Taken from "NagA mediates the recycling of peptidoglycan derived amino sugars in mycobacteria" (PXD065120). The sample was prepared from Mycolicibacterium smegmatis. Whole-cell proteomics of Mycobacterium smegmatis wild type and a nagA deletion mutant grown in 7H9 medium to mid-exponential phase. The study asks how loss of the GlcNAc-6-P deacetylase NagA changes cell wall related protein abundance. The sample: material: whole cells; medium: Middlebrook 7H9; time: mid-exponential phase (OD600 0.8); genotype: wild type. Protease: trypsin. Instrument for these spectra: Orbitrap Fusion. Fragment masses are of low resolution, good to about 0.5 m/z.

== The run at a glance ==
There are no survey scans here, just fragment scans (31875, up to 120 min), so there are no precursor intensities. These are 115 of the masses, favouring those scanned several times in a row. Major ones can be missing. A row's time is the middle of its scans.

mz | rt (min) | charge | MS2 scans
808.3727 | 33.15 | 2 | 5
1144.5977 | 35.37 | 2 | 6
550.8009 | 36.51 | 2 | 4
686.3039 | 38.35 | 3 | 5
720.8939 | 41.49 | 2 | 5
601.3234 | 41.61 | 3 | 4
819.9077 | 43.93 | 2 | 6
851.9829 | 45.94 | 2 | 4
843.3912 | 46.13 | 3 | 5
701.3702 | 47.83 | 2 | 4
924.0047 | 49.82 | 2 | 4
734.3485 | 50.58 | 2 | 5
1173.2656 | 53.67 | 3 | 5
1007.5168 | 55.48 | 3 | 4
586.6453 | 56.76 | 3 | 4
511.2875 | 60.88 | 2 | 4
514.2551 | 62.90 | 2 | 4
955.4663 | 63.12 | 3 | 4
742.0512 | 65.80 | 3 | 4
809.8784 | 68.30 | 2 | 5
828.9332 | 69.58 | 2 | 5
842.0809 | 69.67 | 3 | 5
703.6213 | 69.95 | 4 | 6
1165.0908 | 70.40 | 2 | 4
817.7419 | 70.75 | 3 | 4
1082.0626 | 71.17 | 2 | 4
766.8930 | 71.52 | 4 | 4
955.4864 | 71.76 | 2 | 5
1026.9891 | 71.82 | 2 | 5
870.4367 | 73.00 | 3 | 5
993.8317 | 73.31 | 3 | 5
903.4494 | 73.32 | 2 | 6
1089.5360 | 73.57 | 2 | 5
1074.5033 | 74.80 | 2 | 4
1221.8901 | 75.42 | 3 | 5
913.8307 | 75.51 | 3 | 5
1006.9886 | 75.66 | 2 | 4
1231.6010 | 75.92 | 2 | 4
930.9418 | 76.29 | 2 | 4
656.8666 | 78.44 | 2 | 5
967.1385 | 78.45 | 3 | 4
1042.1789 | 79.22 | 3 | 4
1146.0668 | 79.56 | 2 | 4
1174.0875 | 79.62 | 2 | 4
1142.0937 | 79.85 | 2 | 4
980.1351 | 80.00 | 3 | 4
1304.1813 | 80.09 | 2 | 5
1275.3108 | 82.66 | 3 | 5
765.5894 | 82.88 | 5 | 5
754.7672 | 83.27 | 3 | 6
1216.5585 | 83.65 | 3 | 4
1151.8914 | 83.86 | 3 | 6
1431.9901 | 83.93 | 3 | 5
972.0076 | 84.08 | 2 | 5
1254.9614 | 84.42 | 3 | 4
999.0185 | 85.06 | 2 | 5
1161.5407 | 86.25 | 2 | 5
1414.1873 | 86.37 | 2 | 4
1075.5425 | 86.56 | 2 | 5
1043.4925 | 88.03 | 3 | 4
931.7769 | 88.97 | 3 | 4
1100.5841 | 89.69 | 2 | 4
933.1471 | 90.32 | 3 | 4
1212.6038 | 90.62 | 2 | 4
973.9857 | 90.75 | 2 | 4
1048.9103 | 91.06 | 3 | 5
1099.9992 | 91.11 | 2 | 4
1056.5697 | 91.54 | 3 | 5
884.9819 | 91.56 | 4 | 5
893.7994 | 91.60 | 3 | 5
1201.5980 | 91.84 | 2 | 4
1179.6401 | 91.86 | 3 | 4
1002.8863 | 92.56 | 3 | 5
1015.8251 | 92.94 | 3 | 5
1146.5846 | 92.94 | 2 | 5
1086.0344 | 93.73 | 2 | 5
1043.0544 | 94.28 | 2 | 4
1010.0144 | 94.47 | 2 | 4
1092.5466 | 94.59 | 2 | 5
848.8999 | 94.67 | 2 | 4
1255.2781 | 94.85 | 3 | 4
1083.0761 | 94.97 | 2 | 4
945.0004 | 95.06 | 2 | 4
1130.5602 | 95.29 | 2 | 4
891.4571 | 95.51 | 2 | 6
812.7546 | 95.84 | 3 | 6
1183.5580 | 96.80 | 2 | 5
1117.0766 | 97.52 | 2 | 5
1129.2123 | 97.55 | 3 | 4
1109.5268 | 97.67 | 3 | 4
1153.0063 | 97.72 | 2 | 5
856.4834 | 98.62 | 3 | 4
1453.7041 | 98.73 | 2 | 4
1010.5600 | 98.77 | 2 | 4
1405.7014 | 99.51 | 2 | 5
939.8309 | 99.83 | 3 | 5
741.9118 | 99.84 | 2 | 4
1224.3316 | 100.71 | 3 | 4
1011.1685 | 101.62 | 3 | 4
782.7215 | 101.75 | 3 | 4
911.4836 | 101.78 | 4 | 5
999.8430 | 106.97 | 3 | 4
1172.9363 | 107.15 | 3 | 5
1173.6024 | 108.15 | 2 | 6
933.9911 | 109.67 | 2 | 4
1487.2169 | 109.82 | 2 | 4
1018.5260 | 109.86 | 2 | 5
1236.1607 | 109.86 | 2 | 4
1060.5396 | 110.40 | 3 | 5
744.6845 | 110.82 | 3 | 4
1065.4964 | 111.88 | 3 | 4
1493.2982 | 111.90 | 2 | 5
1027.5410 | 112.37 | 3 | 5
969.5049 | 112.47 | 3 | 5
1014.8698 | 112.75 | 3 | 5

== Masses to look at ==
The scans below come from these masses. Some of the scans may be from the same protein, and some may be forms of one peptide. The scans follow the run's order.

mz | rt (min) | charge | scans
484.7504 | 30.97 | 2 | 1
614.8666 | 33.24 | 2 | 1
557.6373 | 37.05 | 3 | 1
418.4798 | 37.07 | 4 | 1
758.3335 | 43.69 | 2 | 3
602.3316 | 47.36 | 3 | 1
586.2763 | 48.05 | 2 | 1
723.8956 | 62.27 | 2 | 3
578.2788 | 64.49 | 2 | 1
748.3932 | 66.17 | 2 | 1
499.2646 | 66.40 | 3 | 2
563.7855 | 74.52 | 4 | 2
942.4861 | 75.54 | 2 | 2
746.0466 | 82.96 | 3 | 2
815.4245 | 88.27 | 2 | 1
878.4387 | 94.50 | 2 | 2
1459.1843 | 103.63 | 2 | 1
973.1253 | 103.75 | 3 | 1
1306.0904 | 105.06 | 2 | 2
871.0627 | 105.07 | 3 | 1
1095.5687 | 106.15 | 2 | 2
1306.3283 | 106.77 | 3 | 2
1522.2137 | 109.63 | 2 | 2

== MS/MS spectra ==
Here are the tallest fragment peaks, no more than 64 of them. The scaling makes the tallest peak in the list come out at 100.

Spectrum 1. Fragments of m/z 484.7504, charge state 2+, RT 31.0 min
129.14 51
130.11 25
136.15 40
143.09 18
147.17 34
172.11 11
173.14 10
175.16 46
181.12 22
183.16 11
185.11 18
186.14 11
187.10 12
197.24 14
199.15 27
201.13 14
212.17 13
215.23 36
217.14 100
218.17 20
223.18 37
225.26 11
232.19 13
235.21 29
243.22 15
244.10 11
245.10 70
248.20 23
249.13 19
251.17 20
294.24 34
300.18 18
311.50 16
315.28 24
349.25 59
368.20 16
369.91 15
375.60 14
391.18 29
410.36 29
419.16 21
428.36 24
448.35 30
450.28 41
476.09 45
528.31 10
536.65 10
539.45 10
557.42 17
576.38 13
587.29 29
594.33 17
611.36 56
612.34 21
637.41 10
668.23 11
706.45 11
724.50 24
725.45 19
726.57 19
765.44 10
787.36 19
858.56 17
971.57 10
Peaks accounted for: [(129.14, "y1-H2O"), (136.15, "imm. Y"), (147.17, "y1"), (217.14, "a2"), (245.10, "b2"), (248.20, "y2"), (349.25, "y3"), (448.35, "y4"), (476.09, "prec-H2O++"), (594.33, "y5-NH3"), (611.36, "y5"), (612.34, "y5 M+1"), (706.45, "y6-H2O"), (724.50, "y6")]
Match: DEIYVTTK (confident, 99%)

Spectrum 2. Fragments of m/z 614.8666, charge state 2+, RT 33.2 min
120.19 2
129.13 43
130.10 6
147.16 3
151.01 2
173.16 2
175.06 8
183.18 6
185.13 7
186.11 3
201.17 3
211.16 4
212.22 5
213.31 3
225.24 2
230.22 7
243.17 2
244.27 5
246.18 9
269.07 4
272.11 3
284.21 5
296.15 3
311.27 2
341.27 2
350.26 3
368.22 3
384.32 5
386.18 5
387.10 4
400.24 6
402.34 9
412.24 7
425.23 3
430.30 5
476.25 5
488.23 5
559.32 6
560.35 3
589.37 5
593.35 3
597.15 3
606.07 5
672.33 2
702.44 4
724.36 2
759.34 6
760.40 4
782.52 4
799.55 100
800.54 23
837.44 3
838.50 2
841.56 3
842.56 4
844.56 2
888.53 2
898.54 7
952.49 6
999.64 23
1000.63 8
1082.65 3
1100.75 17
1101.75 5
Peaks accounted for: [(175.06, "y1"), (212.22, "b2-H2O"), (230.22, "b2"), (246.18, "y2"), (400.24, "y7++"), (402.34, "a4"), (412.24, "b4-H2O"), (430.30, "b4"), (476.25, "y4"), (589.37, "y5"), (702.44, "y6"), (782.52, "y7-NH3"), (799.55, "y7"), (800.54, "y7 M+1"), (898.54, "y8"), (999.64, "y9"), (1000.63, "y9 M+1"), (1082.65, "y10-H2O"), (1100.75, "y10"), (1101.75, "y10 M+1")]
Match: KTTVPLITEAR (confident, 99%)

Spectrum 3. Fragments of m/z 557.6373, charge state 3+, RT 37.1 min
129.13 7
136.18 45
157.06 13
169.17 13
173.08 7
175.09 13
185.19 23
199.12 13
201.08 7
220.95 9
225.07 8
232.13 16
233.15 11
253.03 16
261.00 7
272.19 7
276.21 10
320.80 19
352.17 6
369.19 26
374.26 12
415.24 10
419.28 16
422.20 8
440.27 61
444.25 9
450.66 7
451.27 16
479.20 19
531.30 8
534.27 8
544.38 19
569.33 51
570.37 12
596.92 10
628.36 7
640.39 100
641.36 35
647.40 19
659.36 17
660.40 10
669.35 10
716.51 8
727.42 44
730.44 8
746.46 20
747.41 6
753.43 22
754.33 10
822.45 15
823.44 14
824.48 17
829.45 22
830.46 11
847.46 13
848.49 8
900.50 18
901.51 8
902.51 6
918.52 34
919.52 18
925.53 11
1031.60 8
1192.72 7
Peaks accounted for: [(157.06, "y1-H2O"), (175.09, "y1"), (185.19, "y3++"), (199.12, "a2"), (220.95, "y4++"), (232.13, "y2"), (320.80, "y6++"), (352.17, "y3-NH3"), (369.19, "y3"), (415.24, "b8-H2O++"), (422.20, "y4-H2O"), (440.27, "y4"), (444.25, "y13+++"), (479.20, "b4"), (569.33, "y5"), (570.37, "y5 M+1"), (596.92, "y12++"), (640.39, "y6"), (641.36, "y6 M+1"), (647.40, "b6"), (746.46, "b7"), (747.41, "b7 M+1"), (753.43, "y7"), (754.33, "y7 M+1"), (824.48, "y8"), (829.45, "b8-H2O"), (830.46, "b8-H2O M+1"), (847.46, "b8"), (848.49, "b8 M+1"), (900.50, "b9-H2O"), (901.51, "b9-H2O M+1"), (918.52, "b9"), (919.52, "b9 M+1"), (925.53, "y9"), (1031.60, "b10"), (1192.72, "y12")]
Match: LLDHPAVTAIAEAHGR (confident, 99%)

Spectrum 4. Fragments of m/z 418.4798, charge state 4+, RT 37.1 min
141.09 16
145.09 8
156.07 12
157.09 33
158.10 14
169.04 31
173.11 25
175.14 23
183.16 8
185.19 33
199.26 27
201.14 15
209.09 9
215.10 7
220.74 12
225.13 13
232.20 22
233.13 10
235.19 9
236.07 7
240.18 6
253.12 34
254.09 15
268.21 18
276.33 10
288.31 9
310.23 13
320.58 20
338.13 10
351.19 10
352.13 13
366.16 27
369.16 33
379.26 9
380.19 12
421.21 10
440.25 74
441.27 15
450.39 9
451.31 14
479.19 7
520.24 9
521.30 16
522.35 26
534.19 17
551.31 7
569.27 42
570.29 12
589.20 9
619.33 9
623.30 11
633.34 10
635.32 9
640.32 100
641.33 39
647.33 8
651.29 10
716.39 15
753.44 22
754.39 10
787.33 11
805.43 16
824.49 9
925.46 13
Same neutral mass as scan 3, in a different charge state and at about the same time. Recurring here: scan 3's y3++, y4, y4++, y5, y6, y7, y8 and y9.
Peaks accounted for: [(157.09, "y1-H2O"), (175.14, "y1"), (185.19, "y3++"), (199.26, "a2"), (215.10, "y2-NH3"), (220.74, "y4++"), (232.20, "y2"), (240.18, "b4++"), (351.19, "y3-H2O"), (352.13, "y3-NH3"), (369.16, "y3"), (440.25, "y4"), (441.27, "y4 M+1"), (479.19, "b4"), (551.31, "y5-H2O"), (569.27, "y5"), (570.29, "y5 M+1"), (619.33, "a6"), (623.30, "y6-NH3"), (640.32, "y6"), (641.33, "y6 M+1"), (647.33, "b6"), (753.44, "y7"), (754.39, "y7 M+1"), (824.49, "y8"), (925.46, "y9")]
Match: LLDHPAVTAIAEAHGR (confident, 99%)

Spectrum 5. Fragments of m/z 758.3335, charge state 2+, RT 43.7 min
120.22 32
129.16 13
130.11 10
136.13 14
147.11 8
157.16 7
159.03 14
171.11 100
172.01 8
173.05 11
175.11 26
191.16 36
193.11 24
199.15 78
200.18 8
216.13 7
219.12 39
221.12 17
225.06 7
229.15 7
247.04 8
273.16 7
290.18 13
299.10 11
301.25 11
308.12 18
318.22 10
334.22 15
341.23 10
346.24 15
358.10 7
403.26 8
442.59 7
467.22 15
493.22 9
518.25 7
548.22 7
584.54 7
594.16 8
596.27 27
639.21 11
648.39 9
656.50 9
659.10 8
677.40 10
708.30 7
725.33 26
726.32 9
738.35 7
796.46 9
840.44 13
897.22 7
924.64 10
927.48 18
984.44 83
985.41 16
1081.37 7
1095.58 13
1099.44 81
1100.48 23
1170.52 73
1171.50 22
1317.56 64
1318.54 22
Peaks accounted for: [(120.22, "imm. F"), (136.13, "imm. Y"), (157.16, "y1-H2O"), (171.11, "a2"), (175.11, "y1"), (199.15, "b2"), (318.22, "a3"), (346.24, "b3"), (467.22, "y3"), (596.27, "y4"), (648.39, "a7"), (708.30, "y5-NH3"), (725.33, "y5"), (726.32, "y5 M+1"), (840.44, "y6"), (927.48, "y7"), (984.44, "y8"), (985.41, "y8 M+1"), (1081.37, "y9-H2O"), (1099.44, "y9"), (1100.48, "y9 M+1"), (1170.52, "y10"), (1171.50, "y10 M+1"), (1317.56, "y11"), (1318.54, "y11 M+1")]
Match: VVFADGSDEEYER (confident, 99%)

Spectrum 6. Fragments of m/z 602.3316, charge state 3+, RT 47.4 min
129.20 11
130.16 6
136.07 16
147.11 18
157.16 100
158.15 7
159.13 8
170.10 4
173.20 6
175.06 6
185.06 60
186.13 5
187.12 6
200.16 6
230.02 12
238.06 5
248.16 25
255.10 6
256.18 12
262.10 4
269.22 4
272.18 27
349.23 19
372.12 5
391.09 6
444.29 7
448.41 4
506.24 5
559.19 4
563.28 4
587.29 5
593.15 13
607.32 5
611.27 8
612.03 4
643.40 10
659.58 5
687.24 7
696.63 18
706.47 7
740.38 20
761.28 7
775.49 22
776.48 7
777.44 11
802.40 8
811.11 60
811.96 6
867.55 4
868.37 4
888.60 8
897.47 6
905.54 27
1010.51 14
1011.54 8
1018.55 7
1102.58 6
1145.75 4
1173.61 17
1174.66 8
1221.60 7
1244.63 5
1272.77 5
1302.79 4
Against scan 1, this peptide measures about 836.49 Da heavier. The peaks in common include scan 1's y1, y2, y3 and y4.
Peaks accounted for: [(129.20, "y1-H2O"), (136.07, "imm. Y"), (147.11, "y1"), (157.16, "a2"), (175.06, "y3++"), (185.06, "b2"), (238.06, "b3-H2O"), (248.16, "y2"), (256.18, "b3"), (349.23, "y3"), (448.41, "y4"), (611.27, "y5 or y10++"), (696.63, "y12++"), (706.47, "y6-H2O"), (740.38, "y13++"), (775.49, "y14++"), (811.11, "y15++"), (867.55, "y16++"), (1221.60, "y10")]
Match: AIAASGIPRDEIYVTTK (confident, 99%)

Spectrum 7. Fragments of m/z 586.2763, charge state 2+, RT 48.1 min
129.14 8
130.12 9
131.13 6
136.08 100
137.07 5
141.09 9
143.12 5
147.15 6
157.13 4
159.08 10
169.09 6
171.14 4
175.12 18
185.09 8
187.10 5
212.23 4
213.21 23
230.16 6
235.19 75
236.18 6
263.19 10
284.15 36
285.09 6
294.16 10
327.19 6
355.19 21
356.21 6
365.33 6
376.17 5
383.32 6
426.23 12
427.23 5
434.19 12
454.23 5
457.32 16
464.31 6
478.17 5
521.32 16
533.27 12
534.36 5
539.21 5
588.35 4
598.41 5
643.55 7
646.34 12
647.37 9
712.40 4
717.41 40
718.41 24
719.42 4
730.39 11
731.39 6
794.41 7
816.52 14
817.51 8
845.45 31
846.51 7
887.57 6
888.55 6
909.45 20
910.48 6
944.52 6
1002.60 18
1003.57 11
Peaks accounted for: [(129.14, "y1-H2O"), (130.12, "y1-NH3"), (147.15, "y1"), (159.08, "imm. W"), (235.19, "a2"), (263.19, "b2"), (294.16, "y2"), (464.31, "y4"), (521.32, "y5"), (794.41, "y7"), (909.45, "y8"), (910.48, "y8 M+1")]
Match: YVDSWGGLM[+15.9949]K (confident, 99%)

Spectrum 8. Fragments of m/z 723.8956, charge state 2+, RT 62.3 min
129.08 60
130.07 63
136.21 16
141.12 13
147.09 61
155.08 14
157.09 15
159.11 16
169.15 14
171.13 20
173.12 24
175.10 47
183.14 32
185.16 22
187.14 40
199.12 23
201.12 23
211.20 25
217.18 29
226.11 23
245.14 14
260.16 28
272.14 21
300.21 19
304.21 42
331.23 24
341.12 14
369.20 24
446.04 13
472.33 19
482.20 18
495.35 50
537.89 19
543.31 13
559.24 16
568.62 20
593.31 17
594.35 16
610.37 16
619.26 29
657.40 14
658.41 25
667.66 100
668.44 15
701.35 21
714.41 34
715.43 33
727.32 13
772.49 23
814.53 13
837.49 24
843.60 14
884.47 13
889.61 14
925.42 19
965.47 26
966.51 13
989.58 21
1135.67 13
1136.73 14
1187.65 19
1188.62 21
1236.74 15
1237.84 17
Peaks accounted for: [(129.08, "y1-H2O"), (130.07, "y1-NH3"), (147.09, "y1"), (183.14, "a2"), (211.20, "b2"), (260.16, "y2"), (331.23, "y3"), (341.12, "a4"), (369.20, "b4"), (482.20, "b5"), (593.31, "y5"), (610.37, "b6"), (667.66, "y12++"), (714.41, "prec-H2O++"), (837.49, "y7 or b8-NH3"), (965.47, "y8"), (966.51, "y8 M+1"), (1135.67, "y10"), (1187.65, "b11"), (1236.74, "y11")]
Match: LPTGLKDEFDALK (confident, 99%)

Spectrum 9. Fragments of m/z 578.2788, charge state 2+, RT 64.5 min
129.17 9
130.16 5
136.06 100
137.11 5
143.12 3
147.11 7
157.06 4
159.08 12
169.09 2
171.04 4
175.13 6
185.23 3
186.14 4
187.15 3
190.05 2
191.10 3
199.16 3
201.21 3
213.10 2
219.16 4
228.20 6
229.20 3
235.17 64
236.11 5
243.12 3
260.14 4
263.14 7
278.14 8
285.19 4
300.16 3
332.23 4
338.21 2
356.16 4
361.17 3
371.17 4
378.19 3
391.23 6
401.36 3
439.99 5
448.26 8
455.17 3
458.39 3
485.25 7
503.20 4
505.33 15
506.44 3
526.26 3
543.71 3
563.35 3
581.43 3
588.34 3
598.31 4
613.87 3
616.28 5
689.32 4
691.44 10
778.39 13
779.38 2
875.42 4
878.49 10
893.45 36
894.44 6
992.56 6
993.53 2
Against scan 7, the neutral mass is about 15.99 Da lighter. The peaks in common include that scan's b2 and y1. Moved by the same mass: that scan's y2 to 278.14, y4 to 448.26, y5 to 505.33, y7 to 778.39, y8 to 893.45.
Peaks accounted for: [(129.17, "y1-H2O"), (147.11, "y1"), (159.08, "imm. W"), (235.17, "a2"), (260.14, "y2-H2O"), (263.14, "b2"), (278.14, "y2"), (378.19, "b3"), (391.23, "y3"), (448.26, "y4"), (505.33, "y5"), (506.44, "y5 M+1"), (691.44, "y6"), (778.39, "y7"), (779.38, "y7 M+1"), (875.42, "y8-H2O"), (878.49, "b8"), (893.45, "y8"), (894.44, "y8 M+1"), (992.56, "y9"), (993.53, "y9 M+1")]
Match: YVDSWGGLMK (confident, 99%)

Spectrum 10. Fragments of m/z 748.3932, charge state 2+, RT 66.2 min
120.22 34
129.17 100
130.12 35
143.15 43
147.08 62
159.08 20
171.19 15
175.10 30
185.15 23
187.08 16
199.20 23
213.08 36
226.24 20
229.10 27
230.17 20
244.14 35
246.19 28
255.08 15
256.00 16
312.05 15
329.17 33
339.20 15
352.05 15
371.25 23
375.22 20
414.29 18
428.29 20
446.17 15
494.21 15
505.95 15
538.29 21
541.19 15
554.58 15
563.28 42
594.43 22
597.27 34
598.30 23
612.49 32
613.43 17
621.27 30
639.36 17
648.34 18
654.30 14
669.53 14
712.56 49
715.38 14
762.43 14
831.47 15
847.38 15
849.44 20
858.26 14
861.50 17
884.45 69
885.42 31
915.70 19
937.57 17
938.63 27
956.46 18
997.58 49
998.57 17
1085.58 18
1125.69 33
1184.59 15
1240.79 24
Peaks accounted for: [(120.22, "imm. F"), (129.17, "y1-H2O"), (143.15, "b2"), (147.08, "y1"), (246.19, "y2"), (256.00, "b3"), (371.25, "b4"), (375.22, "y3-H2O"), (414.29, "y7++"), (563.28, "y10++"), (594.43, "b6-H2O"), (597.27, "y5"), (612.49, "b6"), (621.27, "y11++"), (669.53, "b7"), (712.56, "y6"), (884.45, "y8"), (885.42, "y8 M+1"), (938.63, "b10-H2O"), (956.46, "b10"), (997.58, "y9"), (998.57, "y9 M+1"), (1085.58, "b11-H2O"), (1125.69, "y10"), (1240.79, "y11")]
Match: AALDKLGDDGFFVK (confident, 99%)

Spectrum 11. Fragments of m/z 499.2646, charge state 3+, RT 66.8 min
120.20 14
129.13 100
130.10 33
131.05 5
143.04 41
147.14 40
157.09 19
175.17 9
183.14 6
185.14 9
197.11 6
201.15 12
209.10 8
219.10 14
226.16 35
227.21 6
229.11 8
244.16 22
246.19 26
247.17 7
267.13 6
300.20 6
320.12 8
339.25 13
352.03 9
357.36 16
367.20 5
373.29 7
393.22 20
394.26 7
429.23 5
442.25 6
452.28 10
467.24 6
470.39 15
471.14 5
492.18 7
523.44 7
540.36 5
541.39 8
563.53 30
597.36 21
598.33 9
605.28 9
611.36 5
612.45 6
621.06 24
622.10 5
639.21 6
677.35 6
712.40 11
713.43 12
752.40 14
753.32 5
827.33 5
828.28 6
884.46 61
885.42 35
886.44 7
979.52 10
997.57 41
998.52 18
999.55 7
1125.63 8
The same neutral mass as scan 10, in a different charge state. The peaks in common include scan 10's y2, y5, y6, y8, y9, y10, y10++ and y11++.
Peaks accounted for: [(120.20, "imm. F"), (129.13, "y1-H2O"), (143.04, "b2"), (147.14, "y1"), (197.11, "y3++"), (229.11, "y2-NH3"), (246.19, "y2"), (393.22, "y3"), (394.26, "y3 M+1"), (452.28, "y12+++"), (540.36, "y4"), (563.53, "y10++"), (597.36, "y5"), (598.33, "y5 M+1"), (612.45, "b6"), (621.06, "y11++"), (677.35, "y12++"), (712.40, "y6"), (827.33, "y7"), (884.46, "y8"), (885.42, "y8 M+1"), (979.52, "y9-H2O"), (997.57, "y9"), (998.52, "y9 M+1"), (1125.63, "y10")]
Match: AALDKLGDDGFFVK (confident, 99%)

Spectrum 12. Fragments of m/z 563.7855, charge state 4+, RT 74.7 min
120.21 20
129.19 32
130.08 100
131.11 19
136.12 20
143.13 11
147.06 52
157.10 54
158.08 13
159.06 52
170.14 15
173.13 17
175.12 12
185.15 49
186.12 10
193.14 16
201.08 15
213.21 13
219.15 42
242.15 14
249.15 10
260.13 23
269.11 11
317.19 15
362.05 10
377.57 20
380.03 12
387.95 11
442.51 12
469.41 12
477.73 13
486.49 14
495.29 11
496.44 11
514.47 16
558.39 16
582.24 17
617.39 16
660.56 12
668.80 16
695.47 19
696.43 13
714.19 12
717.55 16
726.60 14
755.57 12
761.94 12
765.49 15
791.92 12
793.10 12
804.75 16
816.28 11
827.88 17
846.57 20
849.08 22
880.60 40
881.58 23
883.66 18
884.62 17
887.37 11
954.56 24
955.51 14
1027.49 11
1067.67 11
Peaks accounted for: [(129.19, "y1-H2O"), (147.06, "y1"), (157.10, "a2"), (159.06, "imm. W"), (185.15, "b2"), (242.15, "y2-H2O"), (260.13, "y2"), (442.51, "y7++"), (486.49, "y4"), (617.39, "y5"), (846.57, "y14++"), (883.66, "y7"), (954.56, "y8"), (1067.67, "y9")]
Match: IASAM[+15.9949]AHDEGWLAEHMLILK (confident, 99%)

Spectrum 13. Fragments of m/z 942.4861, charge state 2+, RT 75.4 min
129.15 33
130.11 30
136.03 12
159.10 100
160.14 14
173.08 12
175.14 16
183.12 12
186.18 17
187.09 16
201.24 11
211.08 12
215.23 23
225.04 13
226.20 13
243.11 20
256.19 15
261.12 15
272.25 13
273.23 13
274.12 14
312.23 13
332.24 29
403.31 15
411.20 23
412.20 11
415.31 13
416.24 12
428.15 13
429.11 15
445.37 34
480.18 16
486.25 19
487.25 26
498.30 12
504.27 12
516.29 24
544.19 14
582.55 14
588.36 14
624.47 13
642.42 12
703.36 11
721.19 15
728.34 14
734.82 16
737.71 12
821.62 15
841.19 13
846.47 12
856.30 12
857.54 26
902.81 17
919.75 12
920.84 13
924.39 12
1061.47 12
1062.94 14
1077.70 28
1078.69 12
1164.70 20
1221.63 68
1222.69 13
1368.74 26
Peaks accounted for: [(129.15, "y1-H2O"), (136.03, "imm. Y"), (159.10, "imm. W"), (215.23, "a2"), (243.11, "b2"), (332.24, "y3"), (411.20, "b3-H2O"), (445.37, "y4"), (498.30, "b4-H2O"), (516.29, "b4"), (821.62, "y16++"), (846.47, "b8-H2O"), (857.54, "y9"), (1077.70, "y11"), (1078.69, "y11 M+1"), (1164.70, "y12"), (1221.63, "y13"), (1222.69, "y13 M+1"), (1368.74, "y14")]
Match: EIWSFGSGYGGNALLGKK (confident, 99%)

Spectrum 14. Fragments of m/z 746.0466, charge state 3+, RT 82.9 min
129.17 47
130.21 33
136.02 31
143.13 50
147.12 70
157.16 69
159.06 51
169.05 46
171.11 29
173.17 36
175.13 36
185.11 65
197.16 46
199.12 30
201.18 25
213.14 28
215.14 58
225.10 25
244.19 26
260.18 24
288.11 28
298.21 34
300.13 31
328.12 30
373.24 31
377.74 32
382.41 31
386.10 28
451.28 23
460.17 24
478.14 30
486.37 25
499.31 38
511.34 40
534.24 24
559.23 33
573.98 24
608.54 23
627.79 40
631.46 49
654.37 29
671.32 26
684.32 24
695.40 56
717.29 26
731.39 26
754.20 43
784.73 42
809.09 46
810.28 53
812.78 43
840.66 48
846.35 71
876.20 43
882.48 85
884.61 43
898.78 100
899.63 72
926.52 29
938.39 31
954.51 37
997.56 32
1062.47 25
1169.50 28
Compared with scan 12, the neutral mass is about 15.99 Da lighter. Recurring here: that scan's b2, y1, y2, y4, y8 and y14++.
Peaks accounted for: [(129.17, "y1-H2O"), (147.12, "y1"), (157.16, "a2"), (159.06, "imm. W"), (185.11, "b2"), (244.19, "a3"), (260.18, "y2"), (373.24, "y3"), (478.14, "y8++"), (486.37, "y4"), (534.24, "y9++"), (627.79, "y10++"), (654.37, "a7"), (810.28, "b15++"), (846.35, "y14++"), (876.20, "b16++"), (926.52, "b9"), (954.51, "y8"), (1062.47, "y19++"), (1169.50, "b11")]
Match: IASAMAHDEGWLAEHMLILK (confident, 99%)

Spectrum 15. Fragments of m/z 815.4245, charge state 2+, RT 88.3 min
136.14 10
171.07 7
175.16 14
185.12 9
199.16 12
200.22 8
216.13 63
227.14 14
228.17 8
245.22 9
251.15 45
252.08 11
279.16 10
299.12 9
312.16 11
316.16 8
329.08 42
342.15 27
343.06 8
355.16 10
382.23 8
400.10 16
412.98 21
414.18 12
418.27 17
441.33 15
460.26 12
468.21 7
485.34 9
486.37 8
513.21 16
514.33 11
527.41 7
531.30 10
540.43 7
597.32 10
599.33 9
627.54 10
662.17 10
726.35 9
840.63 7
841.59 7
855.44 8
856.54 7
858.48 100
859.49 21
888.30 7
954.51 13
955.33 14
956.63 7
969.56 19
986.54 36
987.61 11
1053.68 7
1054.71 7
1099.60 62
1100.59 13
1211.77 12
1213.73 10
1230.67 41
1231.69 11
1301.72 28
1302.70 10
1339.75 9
Peaks accounted for: [(175.16, "y1"), (199.16, "b2-NH3"), (216.13, "b2"), (312.16, "b3-NH3"), (329.08, "b3"), (382.23, "b4-H2O"), (418.27, "y3"), (513.21, "b5-H2O"), (531.30, "b5"), (858.48, "y7"), (859.49, "y7 M+1"), (969.56, "y8-NH3"), (986.54, "y8"), (987.61, "y8 M+1"), (1099.60, "y9"), (1100.59, "y9 M+1"), (1230.67, "y10"), (1231.69, "y10 M+1"), (1301.72, "y11"), (1302.70, "y11 M+1")]
Match: TNLAMLQPTIEGWR (confident, 99%)

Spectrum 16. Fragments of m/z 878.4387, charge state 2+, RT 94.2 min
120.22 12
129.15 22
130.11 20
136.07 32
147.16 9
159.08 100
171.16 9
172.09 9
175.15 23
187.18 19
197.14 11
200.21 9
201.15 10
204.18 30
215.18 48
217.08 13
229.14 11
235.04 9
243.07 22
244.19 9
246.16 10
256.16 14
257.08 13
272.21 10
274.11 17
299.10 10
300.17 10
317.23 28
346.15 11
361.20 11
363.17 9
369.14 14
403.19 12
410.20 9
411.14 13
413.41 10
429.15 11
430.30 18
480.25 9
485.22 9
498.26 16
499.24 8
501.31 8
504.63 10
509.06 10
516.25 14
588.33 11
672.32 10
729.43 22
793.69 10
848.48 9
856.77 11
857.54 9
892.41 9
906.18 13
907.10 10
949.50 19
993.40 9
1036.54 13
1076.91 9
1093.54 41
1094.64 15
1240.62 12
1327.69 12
Relative to scan 13, the neutral mass is about 128.09 Da lighter. Shared peaks include that scan's b2 and b4. Shifted by that mass: scan 13's y3 to 204.18 (y2 here), y4 to 317.23 (y3 here), y9 to 729.43 (y8 here), y11 to 949.50 (y10 here), y12 to 1036.54 (y11 here).
Peaks accounted for: [(120.22, "imm. F"), (129.15, "y1-H2O"), (136.07, "imm. Y"), (147.16, "y1"), (159.08, "imm. W"), (204.18, "y2"), (215.18, "a2"), (243.07, "b2"), (300.17, "y3-NH3"), (317.23, "y3"), (411.14, "b3-H2O"), (429.15, "b3"), (430.30, "y4"), (498.26, "b4-H2O"), (501.31, "y5"), (516.25, "b4"), (672.32, "y7"), (729.43, "y8"), (892.41, "y9"), (949.50, "y10"), (1036.54, "y11"), (1093.54, "y12"), (1094.64, "y12 M+1"), (1240.62, "y13"), (1327.69, "y14")]
Match: EIWSFGSGYGGNALLGK (confident, 99%)

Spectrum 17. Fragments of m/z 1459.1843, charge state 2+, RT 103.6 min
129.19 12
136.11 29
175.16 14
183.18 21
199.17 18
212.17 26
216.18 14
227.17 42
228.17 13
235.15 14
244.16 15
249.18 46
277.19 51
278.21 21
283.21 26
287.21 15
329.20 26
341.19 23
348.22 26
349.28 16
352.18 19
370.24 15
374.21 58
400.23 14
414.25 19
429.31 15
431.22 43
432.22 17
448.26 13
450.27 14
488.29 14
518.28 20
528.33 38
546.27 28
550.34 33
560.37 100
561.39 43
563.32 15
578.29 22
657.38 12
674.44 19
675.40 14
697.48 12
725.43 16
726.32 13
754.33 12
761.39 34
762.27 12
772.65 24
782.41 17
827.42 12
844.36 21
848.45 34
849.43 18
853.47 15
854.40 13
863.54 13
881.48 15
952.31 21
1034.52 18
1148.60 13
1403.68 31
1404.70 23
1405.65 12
Peaks accounted for: [(129.19, "y1-H2O"), (136.11, "imm. Y"), (249.18, "a2"), (277.19, "b2"), (278.21, "y2"), (348.22, "b3"), (431.22, "b4-H2O"), (432.22, "b4-H2O M+1"), (546.27, "b5-NH3"), (560.37, "y5"), (561.39, "y5 M+1"), (563.32, "b5"), (657.38, "y6-NH3"), (674.44, "y6"), (761.39, "y7"), (762.27, "y7 M+1"), (848.45, "y8"), (849.43, "y8 M+1"), (1034.52, "y9"), (1148.60, "y10"), (1403.68, "y13"), (1404.70, "y13 M+1")]
Match: LYATNPEFGFFGVAPGTNWSSNPNAMK (probable, 90%)

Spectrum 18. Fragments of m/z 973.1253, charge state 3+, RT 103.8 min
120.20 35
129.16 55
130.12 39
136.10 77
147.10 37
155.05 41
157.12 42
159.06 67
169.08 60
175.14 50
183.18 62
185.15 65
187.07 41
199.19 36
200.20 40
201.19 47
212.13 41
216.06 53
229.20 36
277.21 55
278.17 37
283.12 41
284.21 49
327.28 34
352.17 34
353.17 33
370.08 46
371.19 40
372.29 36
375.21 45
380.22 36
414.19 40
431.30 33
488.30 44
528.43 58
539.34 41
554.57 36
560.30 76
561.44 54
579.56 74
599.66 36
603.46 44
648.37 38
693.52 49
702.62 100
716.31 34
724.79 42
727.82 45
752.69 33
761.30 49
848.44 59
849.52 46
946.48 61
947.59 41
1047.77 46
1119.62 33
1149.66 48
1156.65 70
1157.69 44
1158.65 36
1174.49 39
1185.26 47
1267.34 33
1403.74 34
The same neutral mass as scan 17, at another charge and at about the same time. Shared peaks include that scan's b2, y5, y7, y8 and y13.
Peaks accounted for: [(120.20, "imm. F"), (129.16, "y1-H2O"), (136.10, "imm. Y"), (147.10, "y1"), (159.06, "imm. W"), (277.21, "b2"), (560.30, "y5"), (702.62, "y13++"), (761.30, "y7"), (848.44, "y8"), (1403.74, "y13")]
Match: LYATNPEFGFFGVAPGTNWSSNPNAMK (probable, 90%)

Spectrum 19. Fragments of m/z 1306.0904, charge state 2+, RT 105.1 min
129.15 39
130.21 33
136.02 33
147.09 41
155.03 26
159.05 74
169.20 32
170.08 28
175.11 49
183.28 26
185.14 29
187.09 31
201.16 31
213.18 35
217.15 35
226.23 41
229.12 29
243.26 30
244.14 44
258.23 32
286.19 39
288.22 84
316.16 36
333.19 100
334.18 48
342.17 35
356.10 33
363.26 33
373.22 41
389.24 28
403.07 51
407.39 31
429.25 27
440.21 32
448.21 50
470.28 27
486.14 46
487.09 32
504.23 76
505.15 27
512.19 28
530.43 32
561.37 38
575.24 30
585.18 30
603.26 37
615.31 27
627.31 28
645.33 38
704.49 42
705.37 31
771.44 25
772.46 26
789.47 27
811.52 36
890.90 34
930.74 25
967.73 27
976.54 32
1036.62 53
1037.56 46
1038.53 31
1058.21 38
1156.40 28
Peaks accounted for: [(129.15, "y1-H2O"), (147.09, "y1"), (159.05, "imm. W"), (217.15, "b2"), (333.19, "y2"), (389.24, "b4"), (448.21, "y3"), (504.23, "b5"), (505.15, "b5 M+1"), (561.37, "y4"), (585.18, "b6-H2O"), (603.26, "b6"), (771.44, "b7-H2O"), (789.47, "b7"), (811.52, "y6"), (1036.62, "y8")]
Match: TDDGDVWWEGLEGDPQHLIDWK (confident, 99%)

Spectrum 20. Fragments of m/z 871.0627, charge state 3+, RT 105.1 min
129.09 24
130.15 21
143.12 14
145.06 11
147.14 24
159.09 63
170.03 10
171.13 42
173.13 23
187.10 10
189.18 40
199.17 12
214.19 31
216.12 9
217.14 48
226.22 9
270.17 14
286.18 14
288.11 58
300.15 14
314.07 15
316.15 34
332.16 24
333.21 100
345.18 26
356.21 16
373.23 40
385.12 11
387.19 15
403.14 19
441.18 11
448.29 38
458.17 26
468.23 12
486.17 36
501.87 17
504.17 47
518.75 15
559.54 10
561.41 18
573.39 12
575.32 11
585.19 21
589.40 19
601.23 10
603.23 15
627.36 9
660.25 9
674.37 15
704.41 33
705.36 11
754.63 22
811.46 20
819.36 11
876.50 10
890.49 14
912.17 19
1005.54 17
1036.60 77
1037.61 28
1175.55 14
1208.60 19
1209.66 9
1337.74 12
The same neutral mass as scan 19, at another charge and at about the same time. Shared peaks include that scan's b5, b6, y1, y2, y3, y4, y6 and y8.
Peaks accounted for: [(129.09, "y1-H2O"), (147.14, "y1"), (159.09, "imm. W"), (189.18, "a2"), (199.17, "b2-H2O"), (217.14, "b2"), (316.15, "y2-NH3"), (332.16, "b3"), (333.21, "y2"), (448.29, "y3"), (486.17, "b5-H2O"), (504.17, "b5"), (561.41, "y4"), (585.19, "b6-H2O"), (603.23, "b6"), (674.37, "y5"), (754.63, "y13++"), (811.46, "y6"), (819.36, "y14++"), (912.17, "y15++"), (1036.60, "y8"), (1037.61, "y8 M+1"), (1208.60, "y10"), (1209.66, "y10 M+1"), (1337.74, "y11")]
Match: TDDGDVWWEGLEGDPQHLIDWK (confident, 99%)

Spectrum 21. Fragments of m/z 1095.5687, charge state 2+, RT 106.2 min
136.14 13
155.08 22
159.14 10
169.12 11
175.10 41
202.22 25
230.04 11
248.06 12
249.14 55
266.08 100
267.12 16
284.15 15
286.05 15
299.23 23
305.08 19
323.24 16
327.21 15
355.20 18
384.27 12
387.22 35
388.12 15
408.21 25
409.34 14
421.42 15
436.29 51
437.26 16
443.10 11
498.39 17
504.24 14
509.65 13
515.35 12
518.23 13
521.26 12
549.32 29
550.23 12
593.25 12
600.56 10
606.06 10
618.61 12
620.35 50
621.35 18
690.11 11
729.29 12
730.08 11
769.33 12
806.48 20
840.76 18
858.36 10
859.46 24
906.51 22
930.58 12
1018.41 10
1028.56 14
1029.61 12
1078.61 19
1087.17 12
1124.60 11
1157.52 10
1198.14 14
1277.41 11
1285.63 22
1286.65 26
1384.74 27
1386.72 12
Peaks accounted for: [(159.14, "imm. W"), (175.10, "y1"), (248.06, "b2-H2O"), (249.14, "b2-NH3"), (266.08, "b2"), (305.08, "b3-H2O"), (323.24, "b3"), (387.22, "y3"), (408.21, "a4"), (436.29, "b4"), (437.26, "b4 M+1"), (515.35, "y4"), (521.26, "a5"), (549.32, "b5"), (550.23, "b5 M+1"), (620.35, "b6"), (621.35, "b6 M+1"), (729.29, "y6"), (806.48, "b7"), (858.36, "y7"), (1028.56, "y9"), (1157.52, "y10"), (1285.63, "y11"), (1384.74, "y12")]
Match: HQGLLAWVQEVAELTQPDR (confident, 99%)

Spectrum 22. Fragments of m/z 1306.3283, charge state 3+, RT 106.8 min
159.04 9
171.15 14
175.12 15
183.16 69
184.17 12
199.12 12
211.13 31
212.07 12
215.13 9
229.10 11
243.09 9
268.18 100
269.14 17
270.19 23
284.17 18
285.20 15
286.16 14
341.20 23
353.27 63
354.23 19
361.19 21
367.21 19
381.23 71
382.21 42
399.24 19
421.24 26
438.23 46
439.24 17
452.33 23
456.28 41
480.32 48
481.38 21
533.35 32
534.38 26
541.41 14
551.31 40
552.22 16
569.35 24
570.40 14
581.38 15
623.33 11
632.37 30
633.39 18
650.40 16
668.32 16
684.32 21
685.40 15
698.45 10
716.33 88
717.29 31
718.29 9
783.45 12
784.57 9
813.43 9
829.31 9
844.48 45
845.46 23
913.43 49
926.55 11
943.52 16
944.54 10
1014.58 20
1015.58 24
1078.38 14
Peaks accounted for: [(159.04, "imm. W"), (171.15, "b2-H2O"), (175.12, "y1"), (268.18, "b3-H2O"), (361.19, "y2"), (381.23, "b4-H2O"), (399.24, "b4"), (438.23, "b5-H2O"), (439.24, "b5-H2O M+1"), (456.28, "b5"), (541.41, "a6"), (551.31, "b6-H2O"), (552.22, "b6-H2O M+1"), (569.35, "b6"), (650.40, "b7-H2O"), (668.32, "b7"), (698.45, "y5-H2O"), (716.33, "y5"), (717.29, "y5 M+1"), (844.48, "y6"), (845.46, "y6 M+1"), (943.52, "y7"), (944.54, "y7 M+1"), (1014.58, "y8")]
Match: STPIGIVPTAADLDLEGLDVDPADVDEALAVKPEEWR (probable, 90%)

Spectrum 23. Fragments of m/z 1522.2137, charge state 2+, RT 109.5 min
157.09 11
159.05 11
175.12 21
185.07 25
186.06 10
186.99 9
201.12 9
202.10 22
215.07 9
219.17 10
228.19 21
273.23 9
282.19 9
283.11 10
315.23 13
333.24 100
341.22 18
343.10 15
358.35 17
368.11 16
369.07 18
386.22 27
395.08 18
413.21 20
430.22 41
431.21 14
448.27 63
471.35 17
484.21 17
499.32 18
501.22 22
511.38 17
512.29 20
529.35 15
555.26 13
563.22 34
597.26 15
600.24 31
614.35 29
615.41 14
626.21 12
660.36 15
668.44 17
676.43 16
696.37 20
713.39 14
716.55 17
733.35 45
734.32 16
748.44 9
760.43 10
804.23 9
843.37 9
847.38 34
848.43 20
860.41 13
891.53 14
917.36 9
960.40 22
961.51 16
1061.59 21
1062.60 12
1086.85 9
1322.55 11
Peaks accounted for: [(157.09, "y1-H2O or a2"), (175.12, "y1"), (185.07, "b2"), (315.23, "y3-H2O"), (333.24, "y3"), (368.11, "b4-H2O"), (386.22, "b4"), (430.22, "y4-H2O"), (448.27, "y4"), (471.35, "a5"), (499.32, "b5"), (563.22, "y5"), (597.26, "b6-NH3"), (614.35, "b6"), (615.41, "b6 M+1"), (676.43, "y6"), (696.37, "b7-NH3"), (713.39, "b7"), (733.35, "y7"), (734.32, "y7 M+1"), (843.37, "b8-NH3"), (847.38, "y8"), (848.43, "y8 M+1"), (860.41, "b8"), (960.40, "y9"), (961.51, "y9 M+1"), (1061.59, "y10"), (1062.60, "y10 M+1")]
Match: IASNLDVFGFELTADEMETLNGLDDGTR (confident, 99%)

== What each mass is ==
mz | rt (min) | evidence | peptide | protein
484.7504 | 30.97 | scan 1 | DEIYVTTK | MSMEG_2407
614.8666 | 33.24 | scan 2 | KTTVPLITEAR | pckG
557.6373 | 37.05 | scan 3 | LLDHPAVTAIAEAHGR | MSMEG_2407
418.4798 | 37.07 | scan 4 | LLDHPAVTAIAEAHGR | MSMEG_2407
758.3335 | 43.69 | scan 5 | VVFADGSDEEYER | pckG
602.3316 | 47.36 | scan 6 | AIAASGIPRDEIYVTTK | MSMEG_2407
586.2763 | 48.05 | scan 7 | YVDSWGGLM[+15.9949]K | MSMEG_2407
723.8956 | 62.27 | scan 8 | LPTGLKDEFDALK | pckG
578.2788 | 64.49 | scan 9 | YVDSWGGLMK | MSMEG_2407
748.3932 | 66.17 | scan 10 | AALDKLGDDGFFVK | pckG
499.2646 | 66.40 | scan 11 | AALDKLGDDGFFVK | pckG
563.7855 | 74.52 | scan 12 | IASAM[+15.9949]AHDEGWLAEHMLILK | pckG
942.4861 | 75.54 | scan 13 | EIWSFGSGYGGNALLGKK | pckG
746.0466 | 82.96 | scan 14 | IASAMAHDEGWLAEHMLILK | pckG
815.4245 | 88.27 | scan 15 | TNLAMLQPTIEGWR | pckG
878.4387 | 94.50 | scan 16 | EIWSFGSGYGGNALLGK | pckG
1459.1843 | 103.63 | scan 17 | LYATNPEFGFFGVAPGTNWSSNPNAMK | pckG
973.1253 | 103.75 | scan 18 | LYATNPEFGFFGVAPGTNWSSNPNAMK | pckG
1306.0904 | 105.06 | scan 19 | TDDGDVWWEGLEGDPQHLIDWK | pckG
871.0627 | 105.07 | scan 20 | TDDGDVWWEGLEGDPQHLIDWK | pckG
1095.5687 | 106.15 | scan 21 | HQGLLAWVQEVAELTQPDR | pckG
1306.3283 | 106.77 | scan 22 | STPIGIVPTAADLDLEGLDVDPADVDEALAVKPEEWR | pckG
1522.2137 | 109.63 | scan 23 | IASNLDVFGFELTADEMETLNGLDDGTR | MSMEG_2407

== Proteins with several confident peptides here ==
- Scans 1, 3, 4, 6, 7, 9 and 23: 5 peptides of Aldo-keto reductase MSMEG_2407/MSMEI_2346 (MSMEG_2407, A0QV09). These scans cover residues 67-83, 125-134, 203-218 and 245-272 of its 283 residues.
- Scans 2, 5, 8, 10, 11, 12, 13, 14, 15, 16, 17, 18, 19, 20, 21 and 22: 12 peptides of Phosphoenolpyruvate carboxykinase [GTP] (pckG, A0QP32). These scans cover residues 16-47, 165-178, 212-229, 235-254, 276-289, 308-334, 349-370, 421-431, 536-572 and 589-601 of its 608 residues.